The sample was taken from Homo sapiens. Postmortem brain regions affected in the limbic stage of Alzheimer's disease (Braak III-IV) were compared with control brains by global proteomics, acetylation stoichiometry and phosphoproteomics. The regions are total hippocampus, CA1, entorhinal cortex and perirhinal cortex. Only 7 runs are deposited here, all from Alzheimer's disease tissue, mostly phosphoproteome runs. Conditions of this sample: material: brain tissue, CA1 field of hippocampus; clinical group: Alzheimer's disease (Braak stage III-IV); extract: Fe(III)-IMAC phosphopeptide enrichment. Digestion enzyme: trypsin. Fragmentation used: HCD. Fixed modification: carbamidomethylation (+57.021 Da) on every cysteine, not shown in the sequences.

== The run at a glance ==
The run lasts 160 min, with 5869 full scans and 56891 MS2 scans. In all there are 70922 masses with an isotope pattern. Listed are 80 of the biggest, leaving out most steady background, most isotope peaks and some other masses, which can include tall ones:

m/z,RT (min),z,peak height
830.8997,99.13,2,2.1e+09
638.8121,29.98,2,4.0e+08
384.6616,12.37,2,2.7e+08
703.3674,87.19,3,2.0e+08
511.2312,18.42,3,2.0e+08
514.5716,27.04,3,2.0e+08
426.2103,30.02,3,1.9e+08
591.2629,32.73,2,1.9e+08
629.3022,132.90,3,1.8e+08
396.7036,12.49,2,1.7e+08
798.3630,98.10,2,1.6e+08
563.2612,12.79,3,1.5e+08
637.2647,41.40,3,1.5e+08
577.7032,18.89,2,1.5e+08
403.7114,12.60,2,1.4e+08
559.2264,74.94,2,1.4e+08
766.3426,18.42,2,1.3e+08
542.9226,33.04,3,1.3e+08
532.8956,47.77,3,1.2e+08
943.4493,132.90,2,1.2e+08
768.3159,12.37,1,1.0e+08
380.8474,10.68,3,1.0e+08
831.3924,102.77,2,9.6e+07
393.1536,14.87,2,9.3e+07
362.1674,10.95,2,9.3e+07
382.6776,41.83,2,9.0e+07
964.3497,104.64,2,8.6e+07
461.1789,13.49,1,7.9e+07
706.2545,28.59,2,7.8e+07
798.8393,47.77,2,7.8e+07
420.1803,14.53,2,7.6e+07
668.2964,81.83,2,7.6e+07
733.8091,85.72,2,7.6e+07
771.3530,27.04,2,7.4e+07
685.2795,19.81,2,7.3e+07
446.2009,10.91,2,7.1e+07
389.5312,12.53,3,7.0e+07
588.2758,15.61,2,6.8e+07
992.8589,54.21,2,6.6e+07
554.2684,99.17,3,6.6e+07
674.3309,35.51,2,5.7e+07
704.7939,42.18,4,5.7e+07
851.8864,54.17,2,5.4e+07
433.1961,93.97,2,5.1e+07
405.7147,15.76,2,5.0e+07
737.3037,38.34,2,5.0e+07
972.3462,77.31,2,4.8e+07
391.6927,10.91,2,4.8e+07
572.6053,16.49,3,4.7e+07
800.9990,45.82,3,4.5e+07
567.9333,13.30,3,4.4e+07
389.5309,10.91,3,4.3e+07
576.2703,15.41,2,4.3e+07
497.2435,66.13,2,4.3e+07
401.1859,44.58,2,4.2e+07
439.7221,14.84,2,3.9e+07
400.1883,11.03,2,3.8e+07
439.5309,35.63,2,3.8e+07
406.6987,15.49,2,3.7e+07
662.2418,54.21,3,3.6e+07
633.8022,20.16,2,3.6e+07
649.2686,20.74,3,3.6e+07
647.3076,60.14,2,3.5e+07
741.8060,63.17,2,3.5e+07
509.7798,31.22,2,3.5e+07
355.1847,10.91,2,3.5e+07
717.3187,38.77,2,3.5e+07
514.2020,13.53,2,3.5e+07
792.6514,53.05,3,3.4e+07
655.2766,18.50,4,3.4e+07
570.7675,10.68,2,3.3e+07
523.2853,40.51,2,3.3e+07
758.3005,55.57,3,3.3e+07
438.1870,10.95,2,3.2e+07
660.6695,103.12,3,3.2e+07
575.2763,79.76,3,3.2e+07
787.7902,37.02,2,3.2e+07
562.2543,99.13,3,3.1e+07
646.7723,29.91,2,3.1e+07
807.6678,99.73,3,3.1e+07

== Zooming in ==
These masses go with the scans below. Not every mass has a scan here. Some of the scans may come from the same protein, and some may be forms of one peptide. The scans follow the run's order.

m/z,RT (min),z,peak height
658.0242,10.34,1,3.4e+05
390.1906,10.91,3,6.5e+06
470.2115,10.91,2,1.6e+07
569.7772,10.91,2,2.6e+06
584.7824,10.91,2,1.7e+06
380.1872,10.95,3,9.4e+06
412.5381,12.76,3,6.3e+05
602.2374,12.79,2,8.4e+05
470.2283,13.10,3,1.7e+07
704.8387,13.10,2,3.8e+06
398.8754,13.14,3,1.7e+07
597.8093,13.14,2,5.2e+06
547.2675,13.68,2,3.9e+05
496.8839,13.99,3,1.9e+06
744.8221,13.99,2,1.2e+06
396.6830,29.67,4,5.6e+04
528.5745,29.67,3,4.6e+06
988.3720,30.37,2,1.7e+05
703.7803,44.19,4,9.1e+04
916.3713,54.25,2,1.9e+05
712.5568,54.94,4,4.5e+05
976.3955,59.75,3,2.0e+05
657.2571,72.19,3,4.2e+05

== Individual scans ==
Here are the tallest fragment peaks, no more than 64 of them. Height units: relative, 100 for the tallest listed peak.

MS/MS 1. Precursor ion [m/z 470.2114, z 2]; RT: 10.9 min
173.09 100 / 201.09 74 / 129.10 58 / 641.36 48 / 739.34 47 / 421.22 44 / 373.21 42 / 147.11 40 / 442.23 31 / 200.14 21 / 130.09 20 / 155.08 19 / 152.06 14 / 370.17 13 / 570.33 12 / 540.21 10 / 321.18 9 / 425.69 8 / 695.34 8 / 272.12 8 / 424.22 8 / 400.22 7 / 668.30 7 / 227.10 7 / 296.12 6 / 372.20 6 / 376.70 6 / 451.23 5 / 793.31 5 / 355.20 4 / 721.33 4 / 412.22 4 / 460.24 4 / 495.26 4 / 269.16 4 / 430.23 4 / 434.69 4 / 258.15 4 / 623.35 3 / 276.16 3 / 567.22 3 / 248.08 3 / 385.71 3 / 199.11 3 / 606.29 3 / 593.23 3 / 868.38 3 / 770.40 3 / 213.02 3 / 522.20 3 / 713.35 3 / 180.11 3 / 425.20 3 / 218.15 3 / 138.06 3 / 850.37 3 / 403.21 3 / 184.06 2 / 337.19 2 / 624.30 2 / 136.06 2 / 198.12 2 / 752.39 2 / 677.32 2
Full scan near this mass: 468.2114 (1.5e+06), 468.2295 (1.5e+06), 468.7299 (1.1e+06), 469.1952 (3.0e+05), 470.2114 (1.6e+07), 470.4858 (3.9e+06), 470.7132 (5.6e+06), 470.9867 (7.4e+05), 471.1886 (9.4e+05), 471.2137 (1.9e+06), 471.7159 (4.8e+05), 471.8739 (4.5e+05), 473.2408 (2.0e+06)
Peak labels:
  129.10 y1-H2O
  130.09 y1-NH3
  147.11 y1
  173.09 a2
  199.11 internal-PE-CO
  200.14 internal-AK
  201.09 b2
  227.10 internal-PE
  258.15 y2-H2O
  272.12 b3
  276.16 y2
  321.18 y6-H3PO4++
  355.20 y3-H2O
  370.17 y6++
  373.21 y3
  385.71 y7-H3PO4++
  400.22 b4
  421.22 prec-H3PO4++
  425.69 y7-H2O++
  434.69 y7++
  442.23 y4-H3PO4
  522.20 y4-H2O
  540.21 y4
  567.22 b5
  570.33 y5-H3PO4
  641.36 y6-H3PO4
  668.30 y5
  695.34 b7-H3PO4
  721.33 y6-H2O
  739.34 y6
  770.40 y7-H3PO4
  793.31 b7
  850.37 y7-H2O
  868.38 y7
Rank 1: AEAKS[Phospho]PEK
P(correct): 0.98
Source protein: Neurofilament heavy polypeptide (NEFH, P12036)

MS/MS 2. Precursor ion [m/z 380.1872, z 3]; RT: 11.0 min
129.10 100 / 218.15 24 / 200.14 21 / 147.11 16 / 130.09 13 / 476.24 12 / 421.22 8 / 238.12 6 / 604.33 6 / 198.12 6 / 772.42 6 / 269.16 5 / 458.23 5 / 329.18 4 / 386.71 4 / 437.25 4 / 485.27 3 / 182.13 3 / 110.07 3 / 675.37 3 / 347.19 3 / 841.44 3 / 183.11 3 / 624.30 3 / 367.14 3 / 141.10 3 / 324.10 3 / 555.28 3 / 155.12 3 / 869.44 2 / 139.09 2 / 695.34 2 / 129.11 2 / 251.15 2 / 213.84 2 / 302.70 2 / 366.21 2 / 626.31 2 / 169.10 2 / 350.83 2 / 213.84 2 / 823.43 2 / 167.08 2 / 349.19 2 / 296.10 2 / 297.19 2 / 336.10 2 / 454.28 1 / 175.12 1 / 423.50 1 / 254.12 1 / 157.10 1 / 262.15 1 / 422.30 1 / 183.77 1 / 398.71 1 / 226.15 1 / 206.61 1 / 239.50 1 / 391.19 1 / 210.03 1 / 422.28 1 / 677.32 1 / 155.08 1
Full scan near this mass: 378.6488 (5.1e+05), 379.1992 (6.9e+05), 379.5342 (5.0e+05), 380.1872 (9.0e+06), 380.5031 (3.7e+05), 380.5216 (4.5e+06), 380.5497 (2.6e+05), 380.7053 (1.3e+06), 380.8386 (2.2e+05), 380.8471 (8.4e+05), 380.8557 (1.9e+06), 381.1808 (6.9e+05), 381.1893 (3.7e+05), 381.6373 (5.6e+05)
Peak labels:
  129.10 y1-H2O
  130.09 y1-NH3
  141.10 internal-PA-CO
  147.11 y1
  169.10 internal-PA
  182.13 b2-H2O
  183.11 b2-NH3
  200.14 b2
  218.15 y2
  269.16 b3-H3PO4
  296.10 internal-KS[Phospho]
  297.19 internal-PAK
  329.18 y3-H2O
  336.10 internal-S[Phospho]PA
  347.19 y3
  366.21 b4-H3PO4
  367.14 b3
  386.71 y7++
  421.22 y8-H3PO4++
  437.25 b5-H3PO4
  458.23 y4-H2O
  476.24 y4
  485.27 y9-H3PO4++
  555.28 internal-PAKEE
  604.33 y5
  626.31 internal-PAKEEA
  675.37 y6
  772.42 y7
  823.43 b8-H3PO4
  841.44 y8-H3PO4
Rank 1: AKS[Phospho]PAKEEAK
P(correct): 0.99
Source protein: Neurofilament heavy polypeptide (NEFH, P12036)

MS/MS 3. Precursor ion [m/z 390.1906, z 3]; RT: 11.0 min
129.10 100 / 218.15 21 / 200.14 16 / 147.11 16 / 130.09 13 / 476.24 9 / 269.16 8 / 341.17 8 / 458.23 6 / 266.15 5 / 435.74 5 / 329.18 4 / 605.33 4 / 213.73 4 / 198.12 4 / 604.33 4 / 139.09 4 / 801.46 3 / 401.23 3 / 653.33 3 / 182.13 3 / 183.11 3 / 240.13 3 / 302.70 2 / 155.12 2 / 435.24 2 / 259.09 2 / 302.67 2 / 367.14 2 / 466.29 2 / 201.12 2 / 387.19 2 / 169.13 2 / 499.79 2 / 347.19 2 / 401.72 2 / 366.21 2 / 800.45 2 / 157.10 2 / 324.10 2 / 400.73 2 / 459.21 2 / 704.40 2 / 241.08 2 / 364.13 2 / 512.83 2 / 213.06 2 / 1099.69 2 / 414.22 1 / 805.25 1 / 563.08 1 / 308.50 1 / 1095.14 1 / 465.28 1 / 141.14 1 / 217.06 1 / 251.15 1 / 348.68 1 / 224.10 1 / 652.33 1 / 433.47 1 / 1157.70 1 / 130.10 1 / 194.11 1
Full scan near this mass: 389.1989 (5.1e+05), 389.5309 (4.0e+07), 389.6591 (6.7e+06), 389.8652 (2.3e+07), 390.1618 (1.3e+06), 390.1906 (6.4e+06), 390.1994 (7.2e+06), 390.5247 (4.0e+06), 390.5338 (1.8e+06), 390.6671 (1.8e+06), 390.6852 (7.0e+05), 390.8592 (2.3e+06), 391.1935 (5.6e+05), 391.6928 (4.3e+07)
Peak labels:
  129.10 y1-H2O
  130.09 y1-NH3
  147.11 y1
  182.13 b2-H2O
  183.11 b2-NH3
  200.14 b2
  201.12 y2-NH3
  218.15 y2
  269.16 b3-H3PO4
  302.67 y5++
  329.18 y3-H2O
  347.19 y3
  366.21 b4-H3PO4
  367.14 b3
  387.19 internal-KEE
  401.72 y7++
  458.23 y4-H2O
  459.21 y4-NH3
  476.24 y4
  604.33 y5
Rank 1: AKS[Phospho]PTKEEAK
P(correct): 0.99
Source protein: Neurofilament heavy polypeptide (NEFH, P12036)

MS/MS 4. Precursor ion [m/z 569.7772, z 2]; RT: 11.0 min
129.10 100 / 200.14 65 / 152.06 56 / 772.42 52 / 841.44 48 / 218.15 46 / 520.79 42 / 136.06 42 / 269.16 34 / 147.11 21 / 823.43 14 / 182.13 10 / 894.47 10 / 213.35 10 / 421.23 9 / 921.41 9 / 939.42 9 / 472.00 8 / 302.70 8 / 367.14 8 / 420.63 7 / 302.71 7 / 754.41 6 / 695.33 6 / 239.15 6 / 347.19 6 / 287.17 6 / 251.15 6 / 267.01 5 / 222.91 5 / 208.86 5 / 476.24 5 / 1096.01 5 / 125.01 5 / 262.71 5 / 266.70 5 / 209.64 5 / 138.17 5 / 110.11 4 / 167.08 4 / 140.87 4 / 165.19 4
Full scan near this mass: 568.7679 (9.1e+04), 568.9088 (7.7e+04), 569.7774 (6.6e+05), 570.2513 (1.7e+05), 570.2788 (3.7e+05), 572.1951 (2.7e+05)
The same neutral mass as scan 2, at another charge and at about the same time. The peaks in common include scan 2's b2, b3, y1, y2, y3, y4 and y7.
Peak labels:
  129.10 y1-H2O
  147.11 y1
  182.13 b2-H2O
  200.14 b2
  218.15 y2
  269.16 b3-H3PO4
  347.19 y3
  367.14 b3
  421.23 y8-H3PO4++
  476.24 y4
  520.79 prec-H3PO4++
  754.41 y7-H2O
  772.42 y7
  823.43 b8-H3PO4
  841.44 y8-H3PO4
  894.47 b9-H3PO4
  921.41 b8
  939.42 y8
Rank 1: AKS[Phospho]PAKEEAK
P(correct): 0.99
Source protein: Neurofilament heavy polypeptide (NEFH, P12036)

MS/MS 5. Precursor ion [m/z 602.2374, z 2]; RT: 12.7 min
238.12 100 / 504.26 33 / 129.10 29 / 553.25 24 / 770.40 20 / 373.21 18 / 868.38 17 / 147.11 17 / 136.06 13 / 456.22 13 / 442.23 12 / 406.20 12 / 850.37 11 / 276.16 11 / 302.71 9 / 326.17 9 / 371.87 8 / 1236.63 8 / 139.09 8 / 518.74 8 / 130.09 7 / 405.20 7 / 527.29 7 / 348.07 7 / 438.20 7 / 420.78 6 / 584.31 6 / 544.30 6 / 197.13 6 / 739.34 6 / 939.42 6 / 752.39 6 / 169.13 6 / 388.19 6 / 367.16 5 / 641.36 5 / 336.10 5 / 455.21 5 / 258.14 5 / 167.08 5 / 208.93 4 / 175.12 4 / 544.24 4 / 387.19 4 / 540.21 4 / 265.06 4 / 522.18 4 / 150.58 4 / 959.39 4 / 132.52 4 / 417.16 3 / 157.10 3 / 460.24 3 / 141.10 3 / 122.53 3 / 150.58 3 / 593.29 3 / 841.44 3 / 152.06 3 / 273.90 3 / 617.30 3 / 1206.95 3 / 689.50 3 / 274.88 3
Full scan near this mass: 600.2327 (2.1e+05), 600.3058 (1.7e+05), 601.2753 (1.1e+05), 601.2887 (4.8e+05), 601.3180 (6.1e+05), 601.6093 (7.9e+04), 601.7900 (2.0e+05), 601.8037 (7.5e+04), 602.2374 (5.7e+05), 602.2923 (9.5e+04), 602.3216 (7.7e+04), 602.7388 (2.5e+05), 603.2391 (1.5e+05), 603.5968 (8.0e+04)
Compared with scan 1, the neutral mass is about 264.05 Da heavier. Shared peaks include that scan's y1, y2, y3, y4, y6 and y7.
Peak labels:
  129.10 y1-H2O
  130.09 y1-NH3
  147.11 y1
  167.08 b2-H3PO4
  238.12 b3-H3PO4
  258.14 y2-H2O
  265.06 b2
  276.16 y2
  336.10 b3
  367.16 b4-H3PO4
  373.21 y3
  438.20 b5-H3PO4
  442.23 y4-H3PO4
  518.74 y9++
  540.21 y4
  553.25 prec-H3PO4++
  641.36 y6-H3PO4
  739.34 y6
  770.40 y7-H3PO4
  841.44 y8-H3PO4
  850.37 y7-H2O
  868.38 y7
  939.42 y8
  959.39 b9-H3PO4
Rank 1: S[Phospho]PAEAKS[Phospho]PEK
P(correct): 0.99
Source protein: Neurofilament heavy polypeptide (NEFH, P12036)

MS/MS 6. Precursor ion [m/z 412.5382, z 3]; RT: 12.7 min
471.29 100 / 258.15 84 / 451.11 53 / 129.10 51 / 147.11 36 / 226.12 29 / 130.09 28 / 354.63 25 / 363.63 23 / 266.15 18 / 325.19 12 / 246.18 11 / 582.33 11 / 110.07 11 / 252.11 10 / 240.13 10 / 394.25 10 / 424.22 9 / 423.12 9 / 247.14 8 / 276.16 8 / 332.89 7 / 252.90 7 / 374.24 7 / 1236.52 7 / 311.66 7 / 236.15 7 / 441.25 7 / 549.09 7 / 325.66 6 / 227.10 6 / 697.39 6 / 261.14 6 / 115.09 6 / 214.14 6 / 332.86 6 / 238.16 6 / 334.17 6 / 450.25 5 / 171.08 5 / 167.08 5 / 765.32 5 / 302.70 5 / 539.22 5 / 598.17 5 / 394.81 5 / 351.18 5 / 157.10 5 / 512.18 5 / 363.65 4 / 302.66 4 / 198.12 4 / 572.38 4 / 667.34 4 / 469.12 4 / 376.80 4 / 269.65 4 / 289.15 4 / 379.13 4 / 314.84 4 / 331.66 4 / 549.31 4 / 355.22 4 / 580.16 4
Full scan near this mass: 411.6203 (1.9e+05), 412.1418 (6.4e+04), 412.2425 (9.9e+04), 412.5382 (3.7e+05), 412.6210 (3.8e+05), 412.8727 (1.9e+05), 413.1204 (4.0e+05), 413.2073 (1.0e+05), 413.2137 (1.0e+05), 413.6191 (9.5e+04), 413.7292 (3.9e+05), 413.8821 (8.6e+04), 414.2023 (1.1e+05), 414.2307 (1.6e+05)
Peak labels:
  129.10 b2++
  130.09 y1-NH3
  147.11 y1
  236.15 y4++
  246.18 y2
  269.65 b5-H3PO4++
  325.19 internal-PQV
  334.17 b6-H3PO4++
  374.24 y3
  441.25 b4-H3PO4
  471.29 y4
  539.22 b4
  582.33 y5-H2O
  667.34 b6-H3PO4
  697.39 y6
  765.32 b6
Rank 1: KKDS[Phospho]PEPQVK
P(correct): 0.99
Source protein: Calmin (CLMN, Q96JQ2)

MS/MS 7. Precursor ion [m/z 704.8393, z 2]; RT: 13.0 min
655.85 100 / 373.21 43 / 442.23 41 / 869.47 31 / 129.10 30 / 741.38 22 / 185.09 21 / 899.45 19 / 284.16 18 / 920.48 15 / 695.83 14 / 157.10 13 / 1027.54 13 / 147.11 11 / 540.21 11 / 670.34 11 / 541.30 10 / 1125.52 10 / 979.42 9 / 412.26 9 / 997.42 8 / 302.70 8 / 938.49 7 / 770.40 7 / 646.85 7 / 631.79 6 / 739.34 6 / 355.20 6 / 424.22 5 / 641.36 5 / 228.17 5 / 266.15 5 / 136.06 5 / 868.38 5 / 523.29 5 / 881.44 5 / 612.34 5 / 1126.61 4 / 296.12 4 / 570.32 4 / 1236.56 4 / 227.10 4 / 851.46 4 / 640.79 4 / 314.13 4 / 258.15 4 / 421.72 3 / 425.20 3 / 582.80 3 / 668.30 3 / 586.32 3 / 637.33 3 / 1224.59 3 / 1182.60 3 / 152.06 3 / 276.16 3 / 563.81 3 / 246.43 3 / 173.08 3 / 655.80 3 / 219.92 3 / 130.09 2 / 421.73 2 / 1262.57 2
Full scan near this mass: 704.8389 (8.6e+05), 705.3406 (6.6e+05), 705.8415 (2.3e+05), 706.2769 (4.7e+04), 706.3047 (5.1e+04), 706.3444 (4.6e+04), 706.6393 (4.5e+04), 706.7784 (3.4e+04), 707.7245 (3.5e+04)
Peak labels:
  129.10 y1-H2O
  130.09 y1-NH3
  147.11 y1
  157.10 a2
  185.09 b2
  227.10 internal-PE
  228.17 internal-VK
  258.15 y2-H2O
  266.15 b3-H2O
  276.16 y2
  284.16 b3
  355.20 y3-H2O
  373.21 y3
  412.26 b4
  442.23 y4-H3PO4
  523.29 b5-H2O
  540.21 y4
  541.30 b5
  563.81 y10-H3PO4++
  570.32 y5-H3PO4
  582.80 b11-H3PO4++
  612.34 y11-H3PO4++
  631.79 b11++
  641.36 y6-H3PO4
  655.85 prec-H3PO4++
  668.30 y5
  670.34 b6
  695.83 prec-H2O++
  739.34 y6
  741.38 b7
  770.40 y7-H3PO4
  851.46 b8-H2O
  868.38 y7
  869.47 b8
  899.45 y8-H3PO4
  938.49 b9-H3PO4
  979.42 y8-H2O
  997.42 y8
  1027.54 y9-H3PO4
  1125.52 y9
  1126.61 y10-H3PO4
  1224.59 y10
  1262.57 b11
Rank 1: SPVKEEAKS[Phospho]PEK
P(correct): 0.99
Source protein: Neurofilament heavy polypeptide (NEFH, P12036)

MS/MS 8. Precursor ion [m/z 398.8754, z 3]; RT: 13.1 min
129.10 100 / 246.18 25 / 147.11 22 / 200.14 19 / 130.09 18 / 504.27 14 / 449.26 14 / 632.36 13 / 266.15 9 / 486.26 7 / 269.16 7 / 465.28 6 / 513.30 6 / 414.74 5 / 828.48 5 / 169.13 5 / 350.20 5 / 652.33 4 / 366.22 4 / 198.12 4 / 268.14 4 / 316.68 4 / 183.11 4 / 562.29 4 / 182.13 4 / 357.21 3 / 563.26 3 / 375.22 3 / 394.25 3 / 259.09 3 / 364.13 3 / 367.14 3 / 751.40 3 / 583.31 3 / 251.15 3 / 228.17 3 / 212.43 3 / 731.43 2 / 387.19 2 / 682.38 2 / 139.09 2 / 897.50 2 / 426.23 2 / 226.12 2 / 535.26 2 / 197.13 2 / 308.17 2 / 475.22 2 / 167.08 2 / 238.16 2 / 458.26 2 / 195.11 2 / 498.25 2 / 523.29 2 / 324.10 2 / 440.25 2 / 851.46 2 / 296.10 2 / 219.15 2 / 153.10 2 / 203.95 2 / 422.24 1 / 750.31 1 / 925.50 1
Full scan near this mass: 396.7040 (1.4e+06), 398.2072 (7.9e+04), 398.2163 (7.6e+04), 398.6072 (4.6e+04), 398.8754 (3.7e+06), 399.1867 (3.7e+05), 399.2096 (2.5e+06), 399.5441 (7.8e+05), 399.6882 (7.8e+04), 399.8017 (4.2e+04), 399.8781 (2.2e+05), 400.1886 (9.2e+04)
Peak labels:
  129.10 y1-H2O
  130.09 y1-NH3
  147.11 y1
  169.13 internal-PV-CO
  182.13 b2-H2O
  183.11 b2-NH3
  197.13 internal-PV
  200.14 b2
  228.17 y2-H2O
  246.18 y2
  259.09 internal-EE
  269.16 b3-H3PO4
  296.10 internal-KS[Phospho]
  308.17 y5-NH3++
  316.68 y5++
  357.21 y3-H2O
  364.13 internal-S[Phospho]PV
  366.22 y6++
  367.14 b3
  375.22 y3
  387.19 internal-KEE
  414.74 y7++
  426.23 b8-H3PO4++
  449.26 y8-H3PO4++
  465.28 b5-H3PO4
  475.22 b8++
  486.26 y4-H2O
  498.25 y8++
  504.27 y4
  513.30 y9-H3PO4++
  535.26 a5
  562.29 y9++
  563.26 b5
  583.31 internal-PVKEE
  632.36 y5
  682.38 internal-PVKEEV
  731.43 y6
  828.48 y7
  851.46 b8-H3PO4
  897.50 y8-H3PO4
Rank 1: AKS[Phospho]PVKEEVK
P(correct): 0.99
Source protein: Neurofilament heavy polypeptide (NEFH, P12036)

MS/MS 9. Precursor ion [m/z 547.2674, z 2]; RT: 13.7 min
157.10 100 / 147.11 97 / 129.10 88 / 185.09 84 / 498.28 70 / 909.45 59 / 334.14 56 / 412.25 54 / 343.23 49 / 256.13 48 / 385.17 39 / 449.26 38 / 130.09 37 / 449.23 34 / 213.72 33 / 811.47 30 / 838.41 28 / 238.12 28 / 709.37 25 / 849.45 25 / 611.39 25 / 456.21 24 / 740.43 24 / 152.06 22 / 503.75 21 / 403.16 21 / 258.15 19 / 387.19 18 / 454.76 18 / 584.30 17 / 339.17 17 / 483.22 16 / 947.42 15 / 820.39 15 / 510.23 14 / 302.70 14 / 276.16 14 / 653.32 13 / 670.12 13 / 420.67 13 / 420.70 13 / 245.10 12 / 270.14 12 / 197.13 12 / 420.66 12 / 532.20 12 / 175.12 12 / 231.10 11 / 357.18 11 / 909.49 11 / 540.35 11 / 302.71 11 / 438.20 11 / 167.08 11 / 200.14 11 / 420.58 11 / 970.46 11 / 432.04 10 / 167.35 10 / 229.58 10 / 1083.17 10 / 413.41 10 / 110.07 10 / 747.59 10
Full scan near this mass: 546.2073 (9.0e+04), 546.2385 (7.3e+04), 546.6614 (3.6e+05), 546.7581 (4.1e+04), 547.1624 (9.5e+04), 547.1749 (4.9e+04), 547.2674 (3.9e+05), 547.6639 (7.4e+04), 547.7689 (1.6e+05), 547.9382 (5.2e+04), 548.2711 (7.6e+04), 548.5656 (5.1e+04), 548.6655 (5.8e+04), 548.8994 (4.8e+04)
Peak labels:
  129.10 y1-H2O
  130.09 y1-NH3
  147.11 y1
  157.10 a2
  167.08 b2-H2O
  185.09 b2
  197.13 internal-PV
  200.14 internal-AK
  238.12 b3-H2O
  256.13 b3
  343.23 y3
  357.18 a4
  385.17 b4
  412.25 y4-H3PO4
  438.20 b5-H2O
  454.76 y9-H3PO4++
  456.21 b5
  498.28 prec-H3PO4++
  503.75 y9++
  510.23 y4
  540.35 y5-H3PO4
  584.30 b6
  611.39 y6-H3PO4
  653.32 b7-H3PO4
  709.37 y6
  740.43 y7-H3PO4
  811.47 y8-H3PO4
  820.39 y7-H2O
  838.41 y7
  849.45 b9-H3PO4
  909.45 y8
  947.42 b9
Rank 1: SPAEAKS[Phospho]PVK
P(correct): 0.99
Source protein: Neurofilament heavy polypeptide (NEFH, P12036)

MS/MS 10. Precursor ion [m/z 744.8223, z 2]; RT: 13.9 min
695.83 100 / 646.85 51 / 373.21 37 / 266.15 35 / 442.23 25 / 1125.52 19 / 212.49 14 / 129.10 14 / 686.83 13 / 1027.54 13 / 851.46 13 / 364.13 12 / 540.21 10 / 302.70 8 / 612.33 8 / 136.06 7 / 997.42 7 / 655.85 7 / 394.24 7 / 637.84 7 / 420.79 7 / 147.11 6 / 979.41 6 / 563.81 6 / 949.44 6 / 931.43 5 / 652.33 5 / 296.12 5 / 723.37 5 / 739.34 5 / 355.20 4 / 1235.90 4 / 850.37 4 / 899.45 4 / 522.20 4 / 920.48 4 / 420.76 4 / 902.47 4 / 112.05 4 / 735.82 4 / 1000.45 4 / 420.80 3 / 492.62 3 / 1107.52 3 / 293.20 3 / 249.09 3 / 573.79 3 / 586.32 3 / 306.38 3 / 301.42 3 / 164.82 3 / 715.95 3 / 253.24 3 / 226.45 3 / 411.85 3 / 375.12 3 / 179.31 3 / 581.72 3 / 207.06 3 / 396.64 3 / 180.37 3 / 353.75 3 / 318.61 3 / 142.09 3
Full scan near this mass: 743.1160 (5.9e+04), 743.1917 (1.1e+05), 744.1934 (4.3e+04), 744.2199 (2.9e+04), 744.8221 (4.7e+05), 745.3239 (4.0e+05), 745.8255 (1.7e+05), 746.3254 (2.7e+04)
Relative to scan 7, this peptide measures about 79.97 Da heavier. The peaks in common include scan 7's y1, y3, y4, y6, y8 and y9. Moved by the same mass: scan 7's b3 to 364.13, b8 to 949.44.
Peak labels:
  129.10 y1-H2O
  147.11 y1
  266.15 b3-H3PO4
  355.20 y3-H2O
  364.13 b3
  373.21 y3
  394.24 b4-H3PO4
  442.23 y4-H3PO4
  522.20 y4-H2O
  540.21 y4
  563.81 y10-H3PO4++
  612.33 y11-H3PO4++
  652.33 b6-H3PO4
  695.83 prec-H3PO4++
  723.37 b7-H3PO4
  735.82 prec-H2O++
  739.34 y6
  850.37 y7-H2O
  851.46 b8-H3PO4
  899.45 y8-H3PO4
  931.43 b8-H2O
  949.44 b8
  979.41 y8-H2O
  997.42 y8
  1027.54 y9-H3PO4
  1107.52 y9-H2O
  1125.52 y9
Rank 1: S[Phospho]PVKEEAKS[Phospho]PEK
P(correct): 0.99
Source protein: Neurofilament heavy polypeptide (NEFH, P12036)

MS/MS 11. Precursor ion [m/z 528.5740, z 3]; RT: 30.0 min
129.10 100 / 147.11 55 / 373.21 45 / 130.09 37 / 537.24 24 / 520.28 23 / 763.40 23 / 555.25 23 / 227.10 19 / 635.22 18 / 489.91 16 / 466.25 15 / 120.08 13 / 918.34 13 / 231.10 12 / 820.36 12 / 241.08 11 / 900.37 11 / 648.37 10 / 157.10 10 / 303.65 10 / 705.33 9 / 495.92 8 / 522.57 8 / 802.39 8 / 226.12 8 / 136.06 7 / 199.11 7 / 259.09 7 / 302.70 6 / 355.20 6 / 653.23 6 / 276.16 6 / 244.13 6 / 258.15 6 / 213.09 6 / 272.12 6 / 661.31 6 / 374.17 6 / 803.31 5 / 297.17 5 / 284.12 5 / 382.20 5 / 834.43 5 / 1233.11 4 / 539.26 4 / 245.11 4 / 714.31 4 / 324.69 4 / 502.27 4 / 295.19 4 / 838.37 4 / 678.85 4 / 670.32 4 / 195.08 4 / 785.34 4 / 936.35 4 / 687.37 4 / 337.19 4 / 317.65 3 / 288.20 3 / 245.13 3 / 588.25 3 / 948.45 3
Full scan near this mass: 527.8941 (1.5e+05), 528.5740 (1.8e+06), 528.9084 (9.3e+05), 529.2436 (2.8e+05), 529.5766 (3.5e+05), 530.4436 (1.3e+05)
Peak labels:
  120.08 immonium F
  129.10 y1-H2O
  130.09 y1-NH3
  147.11 y1
  199.11 internal-PE-CO
  227.10 internal-PE
  231.10 a2
  241.08 b2-H2O
  244.13 internal-DK
  245.13 internal-FP
  258.15 y2-H2O
  259.09 b2
  276.16 y2
  284.12 internal-PAD
  324.69 y5++
  355.20 y3-H2O
  373.21 y3
  374.17 internal-FPE
  382.20 y6++
  466.25 y8++
  495.92 prec-H3PO4+++
  502.27 y4-H2O
  520.28 y4
  522.57 prec-H2O+++
  555.25 b5-H3PO4
  635.22 b5-H2O
  648.37 y5
  653.23 b5
  670.32 b12-H3PO4++
  678.85 y12-H3PO4++
  763.40 y6
  803.31 b7-H2O
  834.43 y7
  838.37 b8-H3PO4
  918.34 b8-H2O
  936.35 b8
Rank 1: EEARS[Phospho]PADKFPEK
P(correct): 0.99
Source protein: Neurofilament heavy polypeptide (NEFH, P12036)

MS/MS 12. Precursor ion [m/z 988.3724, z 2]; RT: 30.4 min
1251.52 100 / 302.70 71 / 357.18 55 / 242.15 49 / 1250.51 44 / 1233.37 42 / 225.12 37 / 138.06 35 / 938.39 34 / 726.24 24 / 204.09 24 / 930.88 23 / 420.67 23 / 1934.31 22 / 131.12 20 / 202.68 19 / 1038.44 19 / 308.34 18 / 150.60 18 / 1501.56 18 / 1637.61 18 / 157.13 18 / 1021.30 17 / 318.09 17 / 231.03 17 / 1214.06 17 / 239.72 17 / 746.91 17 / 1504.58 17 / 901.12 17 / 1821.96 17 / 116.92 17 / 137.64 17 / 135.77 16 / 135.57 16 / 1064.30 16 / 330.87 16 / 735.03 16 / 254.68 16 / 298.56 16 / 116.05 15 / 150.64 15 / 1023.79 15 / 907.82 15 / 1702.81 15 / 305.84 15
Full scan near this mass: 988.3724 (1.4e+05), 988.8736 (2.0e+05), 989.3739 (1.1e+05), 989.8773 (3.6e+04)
Peak labels:
  225.12 b2-NH3
  242.15 b2
  357.18 b3
  726.24 b6
  1038.44 y10
  1250.51 y12
Rank 1: LQDSS[Phospho]DPDTGSEEEGSSR
P(correct): 0.35
Not ruled out: LQDS[Phospho]SDPDTGSEEEGSSR (0.20)
The fragments leave the site open.
Source protein: Rho guanine nucleotide exchange factor 2 (ARHGEF2, Q92974), if the peptide is right

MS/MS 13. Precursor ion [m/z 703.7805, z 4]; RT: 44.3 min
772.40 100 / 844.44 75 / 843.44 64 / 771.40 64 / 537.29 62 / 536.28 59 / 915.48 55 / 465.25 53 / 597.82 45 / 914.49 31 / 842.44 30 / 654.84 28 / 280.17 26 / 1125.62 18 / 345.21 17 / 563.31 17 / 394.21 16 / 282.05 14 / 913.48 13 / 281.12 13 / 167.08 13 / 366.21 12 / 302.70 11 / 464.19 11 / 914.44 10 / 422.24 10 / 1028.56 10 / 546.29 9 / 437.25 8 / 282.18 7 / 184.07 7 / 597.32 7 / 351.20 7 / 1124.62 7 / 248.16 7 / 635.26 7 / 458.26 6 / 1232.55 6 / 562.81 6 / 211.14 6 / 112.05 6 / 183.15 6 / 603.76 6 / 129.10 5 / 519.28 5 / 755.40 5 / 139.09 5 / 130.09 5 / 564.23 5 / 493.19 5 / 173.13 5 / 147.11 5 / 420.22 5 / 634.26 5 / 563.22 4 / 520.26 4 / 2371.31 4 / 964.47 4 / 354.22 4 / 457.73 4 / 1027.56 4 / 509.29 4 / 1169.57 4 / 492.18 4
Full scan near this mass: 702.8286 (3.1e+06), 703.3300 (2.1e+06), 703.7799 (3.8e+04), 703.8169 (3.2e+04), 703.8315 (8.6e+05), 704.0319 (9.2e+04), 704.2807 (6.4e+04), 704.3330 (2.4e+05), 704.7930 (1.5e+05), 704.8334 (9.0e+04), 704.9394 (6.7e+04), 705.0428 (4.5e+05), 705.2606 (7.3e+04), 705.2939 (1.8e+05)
Peak labels:
  129.10 y1-H2O
  130.09 y1-NH3
  147.11 y1
  457.73 y8++
  458.26 y4
  914.44 y8
  1169.57 y11
Rank 1: HEPHQDS[Phospho]GEEAEGCPSAPEETPVDK
P(correct): 0.50
Not ruled out: HEPHQDSGEEAEGCPS[Phospho]APEETPVDK (0.10)
The fragments leave the site open.
Source protein: Calmin (CLMN, Q96JQ2), if the peptide is right

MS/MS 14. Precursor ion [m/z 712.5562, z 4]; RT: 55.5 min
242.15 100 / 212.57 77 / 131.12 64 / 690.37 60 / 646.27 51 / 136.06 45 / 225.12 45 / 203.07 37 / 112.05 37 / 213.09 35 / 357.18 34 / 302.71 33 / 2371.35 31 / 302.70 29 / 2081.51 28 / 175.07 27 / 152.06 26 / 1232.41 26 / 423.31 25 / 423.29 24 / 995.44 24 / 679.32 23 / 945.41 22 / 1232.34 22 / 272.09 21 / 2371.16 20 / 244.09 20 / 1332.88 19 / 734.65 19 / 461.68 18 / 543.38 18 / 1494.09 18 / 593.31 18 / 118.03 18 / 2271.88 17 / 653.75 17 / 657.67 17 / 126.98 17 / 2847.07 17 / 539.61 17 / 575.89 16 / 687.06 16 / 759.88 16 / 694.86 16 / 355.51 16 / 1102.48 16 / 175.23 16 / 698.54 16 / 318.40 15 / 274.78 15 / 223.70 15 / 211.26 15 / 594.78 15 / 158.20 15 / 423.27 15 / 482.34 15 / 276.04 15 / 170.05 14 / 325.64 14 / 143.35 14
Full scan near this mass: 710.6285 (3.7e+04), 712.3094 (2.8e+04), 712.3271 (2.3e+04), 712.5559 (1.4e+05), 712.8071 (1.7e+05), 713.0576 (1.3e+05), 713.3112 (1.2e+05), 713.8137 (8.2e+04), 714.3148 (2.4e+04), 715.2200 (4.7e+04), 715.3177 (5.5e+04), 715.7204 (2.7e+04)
Peak labels:
  225.12 b2-NH3
  242.15 b2
  357.18 b3
  593.31 y5
  646.27 b6
  679.32 y12++
  690.37 y6
  694.86 y13-H3PO4++
  734.65 y20+++
  995.44 y18++
Rank 1: LQDSSDPDTGSEEEGSSRLS[Phospho]PPHSPR
P(correct): 0.65
Not ruled out: LQDSSDPDTGSEEEGSS[Phospho]RLSPPHSPR (0.15); LQDSSDPDTGSEEEGS[Phospho]SRLSPPHSPR (0.10)
The fragments leave the site open.
Source protein: Rho guanine nucleotide exchange factor 2 (ARHGEF2, Q92974)

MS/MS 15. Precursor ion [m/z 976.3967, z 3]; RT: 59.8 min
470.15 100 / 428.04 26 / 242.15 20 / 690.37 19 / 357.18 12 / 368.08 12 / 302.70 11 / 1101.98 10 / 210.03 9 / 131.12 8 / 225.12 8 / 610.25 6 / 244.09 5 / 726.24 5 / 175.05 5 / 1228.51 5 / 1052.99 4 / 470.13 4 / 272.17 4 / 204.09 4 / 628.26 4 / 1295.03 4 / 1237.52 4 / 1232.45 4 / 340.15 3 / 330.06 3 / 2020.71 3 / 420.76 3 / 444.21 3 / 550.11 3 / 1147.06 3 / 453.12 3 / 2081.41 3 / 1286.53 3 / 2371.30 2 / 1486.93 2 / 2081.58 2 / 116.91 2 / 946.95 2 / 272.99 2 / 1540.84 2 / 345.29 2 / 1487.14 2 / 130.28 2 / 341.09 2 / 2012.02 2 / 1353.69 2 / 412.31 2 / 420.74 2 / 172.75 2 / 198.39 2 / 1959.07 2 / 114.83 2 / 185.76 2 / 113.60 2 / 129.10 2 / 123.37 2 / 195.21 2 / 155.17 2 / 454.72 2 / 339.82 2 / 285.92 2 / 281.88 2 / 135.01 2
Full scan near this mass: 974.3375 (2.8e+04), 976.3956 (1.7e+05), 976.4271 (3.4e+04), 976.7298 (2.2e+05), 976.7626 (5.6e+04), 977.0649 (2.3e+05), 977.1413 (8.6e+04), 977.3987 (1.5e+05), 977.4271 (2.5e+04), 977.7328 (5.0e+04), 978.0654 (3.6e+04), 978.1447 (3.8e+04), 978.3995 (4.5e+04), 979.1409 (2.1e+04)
Peak labels:
  225.12 b2-NH3
  242.15 b2
  272.17 y2
  340.15 b3-NH3
  357.18 b3
  444.21 b4
  628.26 b6-H3PO4
  690.37 y6
  726.24 b6
Rank 1: LQDSS[Phospho]DPDTGSEEEGSSRLS[Phospho]PPHSPR
P(correct): 0.40
Not ruled out: LQDSS[Phospho]DPDTGSEEEGSS[Phospho]RLSPPHSPR (0.05)
The fragments leave the site open.
Source protein: Rho guanine nucleotide exchange factor 2 (ARHGEF2, Q92974), if the peptide is right

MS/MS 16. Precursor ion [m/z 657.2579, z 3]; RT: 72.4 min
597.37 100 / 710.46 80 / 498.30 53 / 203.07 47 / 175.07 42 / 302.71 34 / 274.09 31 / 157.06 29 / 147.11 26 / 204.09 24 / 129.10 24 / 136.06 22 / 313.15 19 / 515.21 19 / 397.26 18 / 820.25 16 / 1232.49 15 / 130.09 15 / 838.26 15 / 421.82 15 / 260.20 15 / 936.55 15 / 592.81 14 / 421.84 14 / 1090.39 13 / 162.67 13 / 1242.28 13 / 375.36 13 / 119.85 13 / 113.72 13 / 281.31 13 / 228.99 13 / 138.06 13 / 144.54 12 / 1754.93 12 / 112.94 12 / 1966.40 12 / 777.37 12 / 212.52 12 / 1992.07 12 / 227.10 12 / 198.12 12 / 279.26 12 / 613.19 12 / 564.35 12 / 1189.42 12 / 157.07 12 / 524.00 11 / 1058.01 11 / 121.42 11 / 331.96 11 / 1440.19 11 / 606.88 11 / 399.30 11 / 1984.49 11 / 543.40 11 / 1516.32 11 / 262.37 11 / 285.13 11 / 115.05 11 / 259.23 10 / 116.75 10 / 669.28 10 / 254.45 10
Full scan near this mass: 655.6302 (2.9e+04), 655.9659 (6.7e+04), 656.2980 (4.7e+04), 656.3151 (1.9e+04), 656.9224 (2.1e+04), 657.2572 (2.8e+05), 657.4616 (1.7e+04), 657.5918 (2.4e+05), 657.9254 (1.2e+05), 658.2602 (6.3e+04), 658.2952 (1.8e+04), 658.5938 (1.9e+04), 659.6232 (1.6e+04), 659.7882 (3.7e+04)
Peak labels:
  129.10 y1-H2O
  130.09 y1-NH3
  147.11 y1
  175.07 a2
  203.07 b2
  260.20 y2
  397.26 y3
  498.30 y4
  515.21 b5-H3PO4
  597.37 y5
  613.19 b5
  710.46 y6
  936.55 y8
Rank 1: SDDS[Phospho]KSS[Phospho]S[Phospho]PELVTHLK
P(correct): 0.40
Not ruled out: SDDS[Phospho]KS[Phospho]SS[Phospho]PELVTHLK (0.40); SDDS[Phospho]KS[Phospho]S[Phospho]SPELVTHLK (0.10); SDDSKS[Phospho]S[Phospho]S[Phospho]PELVTHLK (0.05)
The fragments leave the site open.
Source protein: Rho GTPase-activating protein 1 (ARHGAP1, Q07960)

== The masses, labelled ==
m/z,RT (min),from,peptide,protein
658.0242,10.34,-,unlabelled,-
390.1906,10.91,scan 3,AKS[Phospho]PTKEEAK,NEFH
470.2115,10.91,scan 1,AEAKS[Phospho]PEK,NEFH
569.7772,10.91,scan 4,AKS[Phospho]PAKEEAK,NEFH
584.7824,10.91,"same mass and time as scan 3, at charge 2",AKS[Phospho]PTKEEAK,NEFH
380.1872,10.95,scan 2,AKS[Phospho]PAKEEAK,NEFH
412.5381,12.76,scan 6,KKDS[Phospho]PEPQVK,CLMN
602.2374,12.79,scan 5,S[Phospho]PAEAKS[Phospho]PEK,NEFH
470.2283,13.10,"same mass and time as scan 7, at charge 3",SPVKEEAKS[Phospho]PEK,NEFH
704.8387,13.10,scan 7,SPVKEEAKS[Phospho]PEK,NEFH
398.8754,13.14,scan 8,AKS[Phospho]PVKEEVK,NEFH
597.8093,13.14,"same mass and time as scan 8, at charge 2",AKS[Phospho]PVKEEVK,NEFH
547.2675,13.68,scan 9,SPAEAKS[Phospho]PVK,NEFH
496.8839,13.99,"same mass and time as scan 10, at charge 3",S[Phospho]PVKEEAKS[Phospho]PEK,NEFH
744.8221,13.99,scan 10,S[Phospho]PVKEEAKS[Phospho]PEK,NEFH
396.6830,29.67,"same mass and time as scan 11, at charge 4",EEARS[Phospho]PADKFPEK,NEFH
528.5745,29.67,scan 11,EEARS[Phospho]PADKFPEK,NEFH
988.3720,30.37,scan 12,LQDSS[Phospho]DPDTGSEEEGSSR (only a guess),"ARHGEF2, if the peptide is right"
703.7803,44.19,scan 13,HEPHQDS[Phospho]GEEAEGCPSAPEETPVDK (uncertain),"CLMN, if the peptide is right"
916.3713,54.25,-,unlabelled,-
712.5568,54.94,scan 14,LQDSSDPDTGSEEEGSSRLS[Phospho]PPHSPR (site uncertain),ARHGEF2
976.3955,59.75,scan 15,LQDSS[Phospho]DPDTGSEEEGSSRLS[Phospho]PPHSPR (only a guess),"ARHGEF2, if the peptide is right"
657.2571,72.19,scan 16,SDDS[Phospho]KSS[Phospho]S[Phospho]PELVTHLK (site uncertain),ARHGAP1

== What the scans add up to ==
- Scans 1, 2, 3, 4, 5, 7, 8, 9, 10 and 11: 8 peptides of Neurofilament heavy polypeptide (NEFH, P12036). These scans cover residues 526-535, 550-559, 614-623, 638-647, 696-707 and 772-794 of its 1020 residues.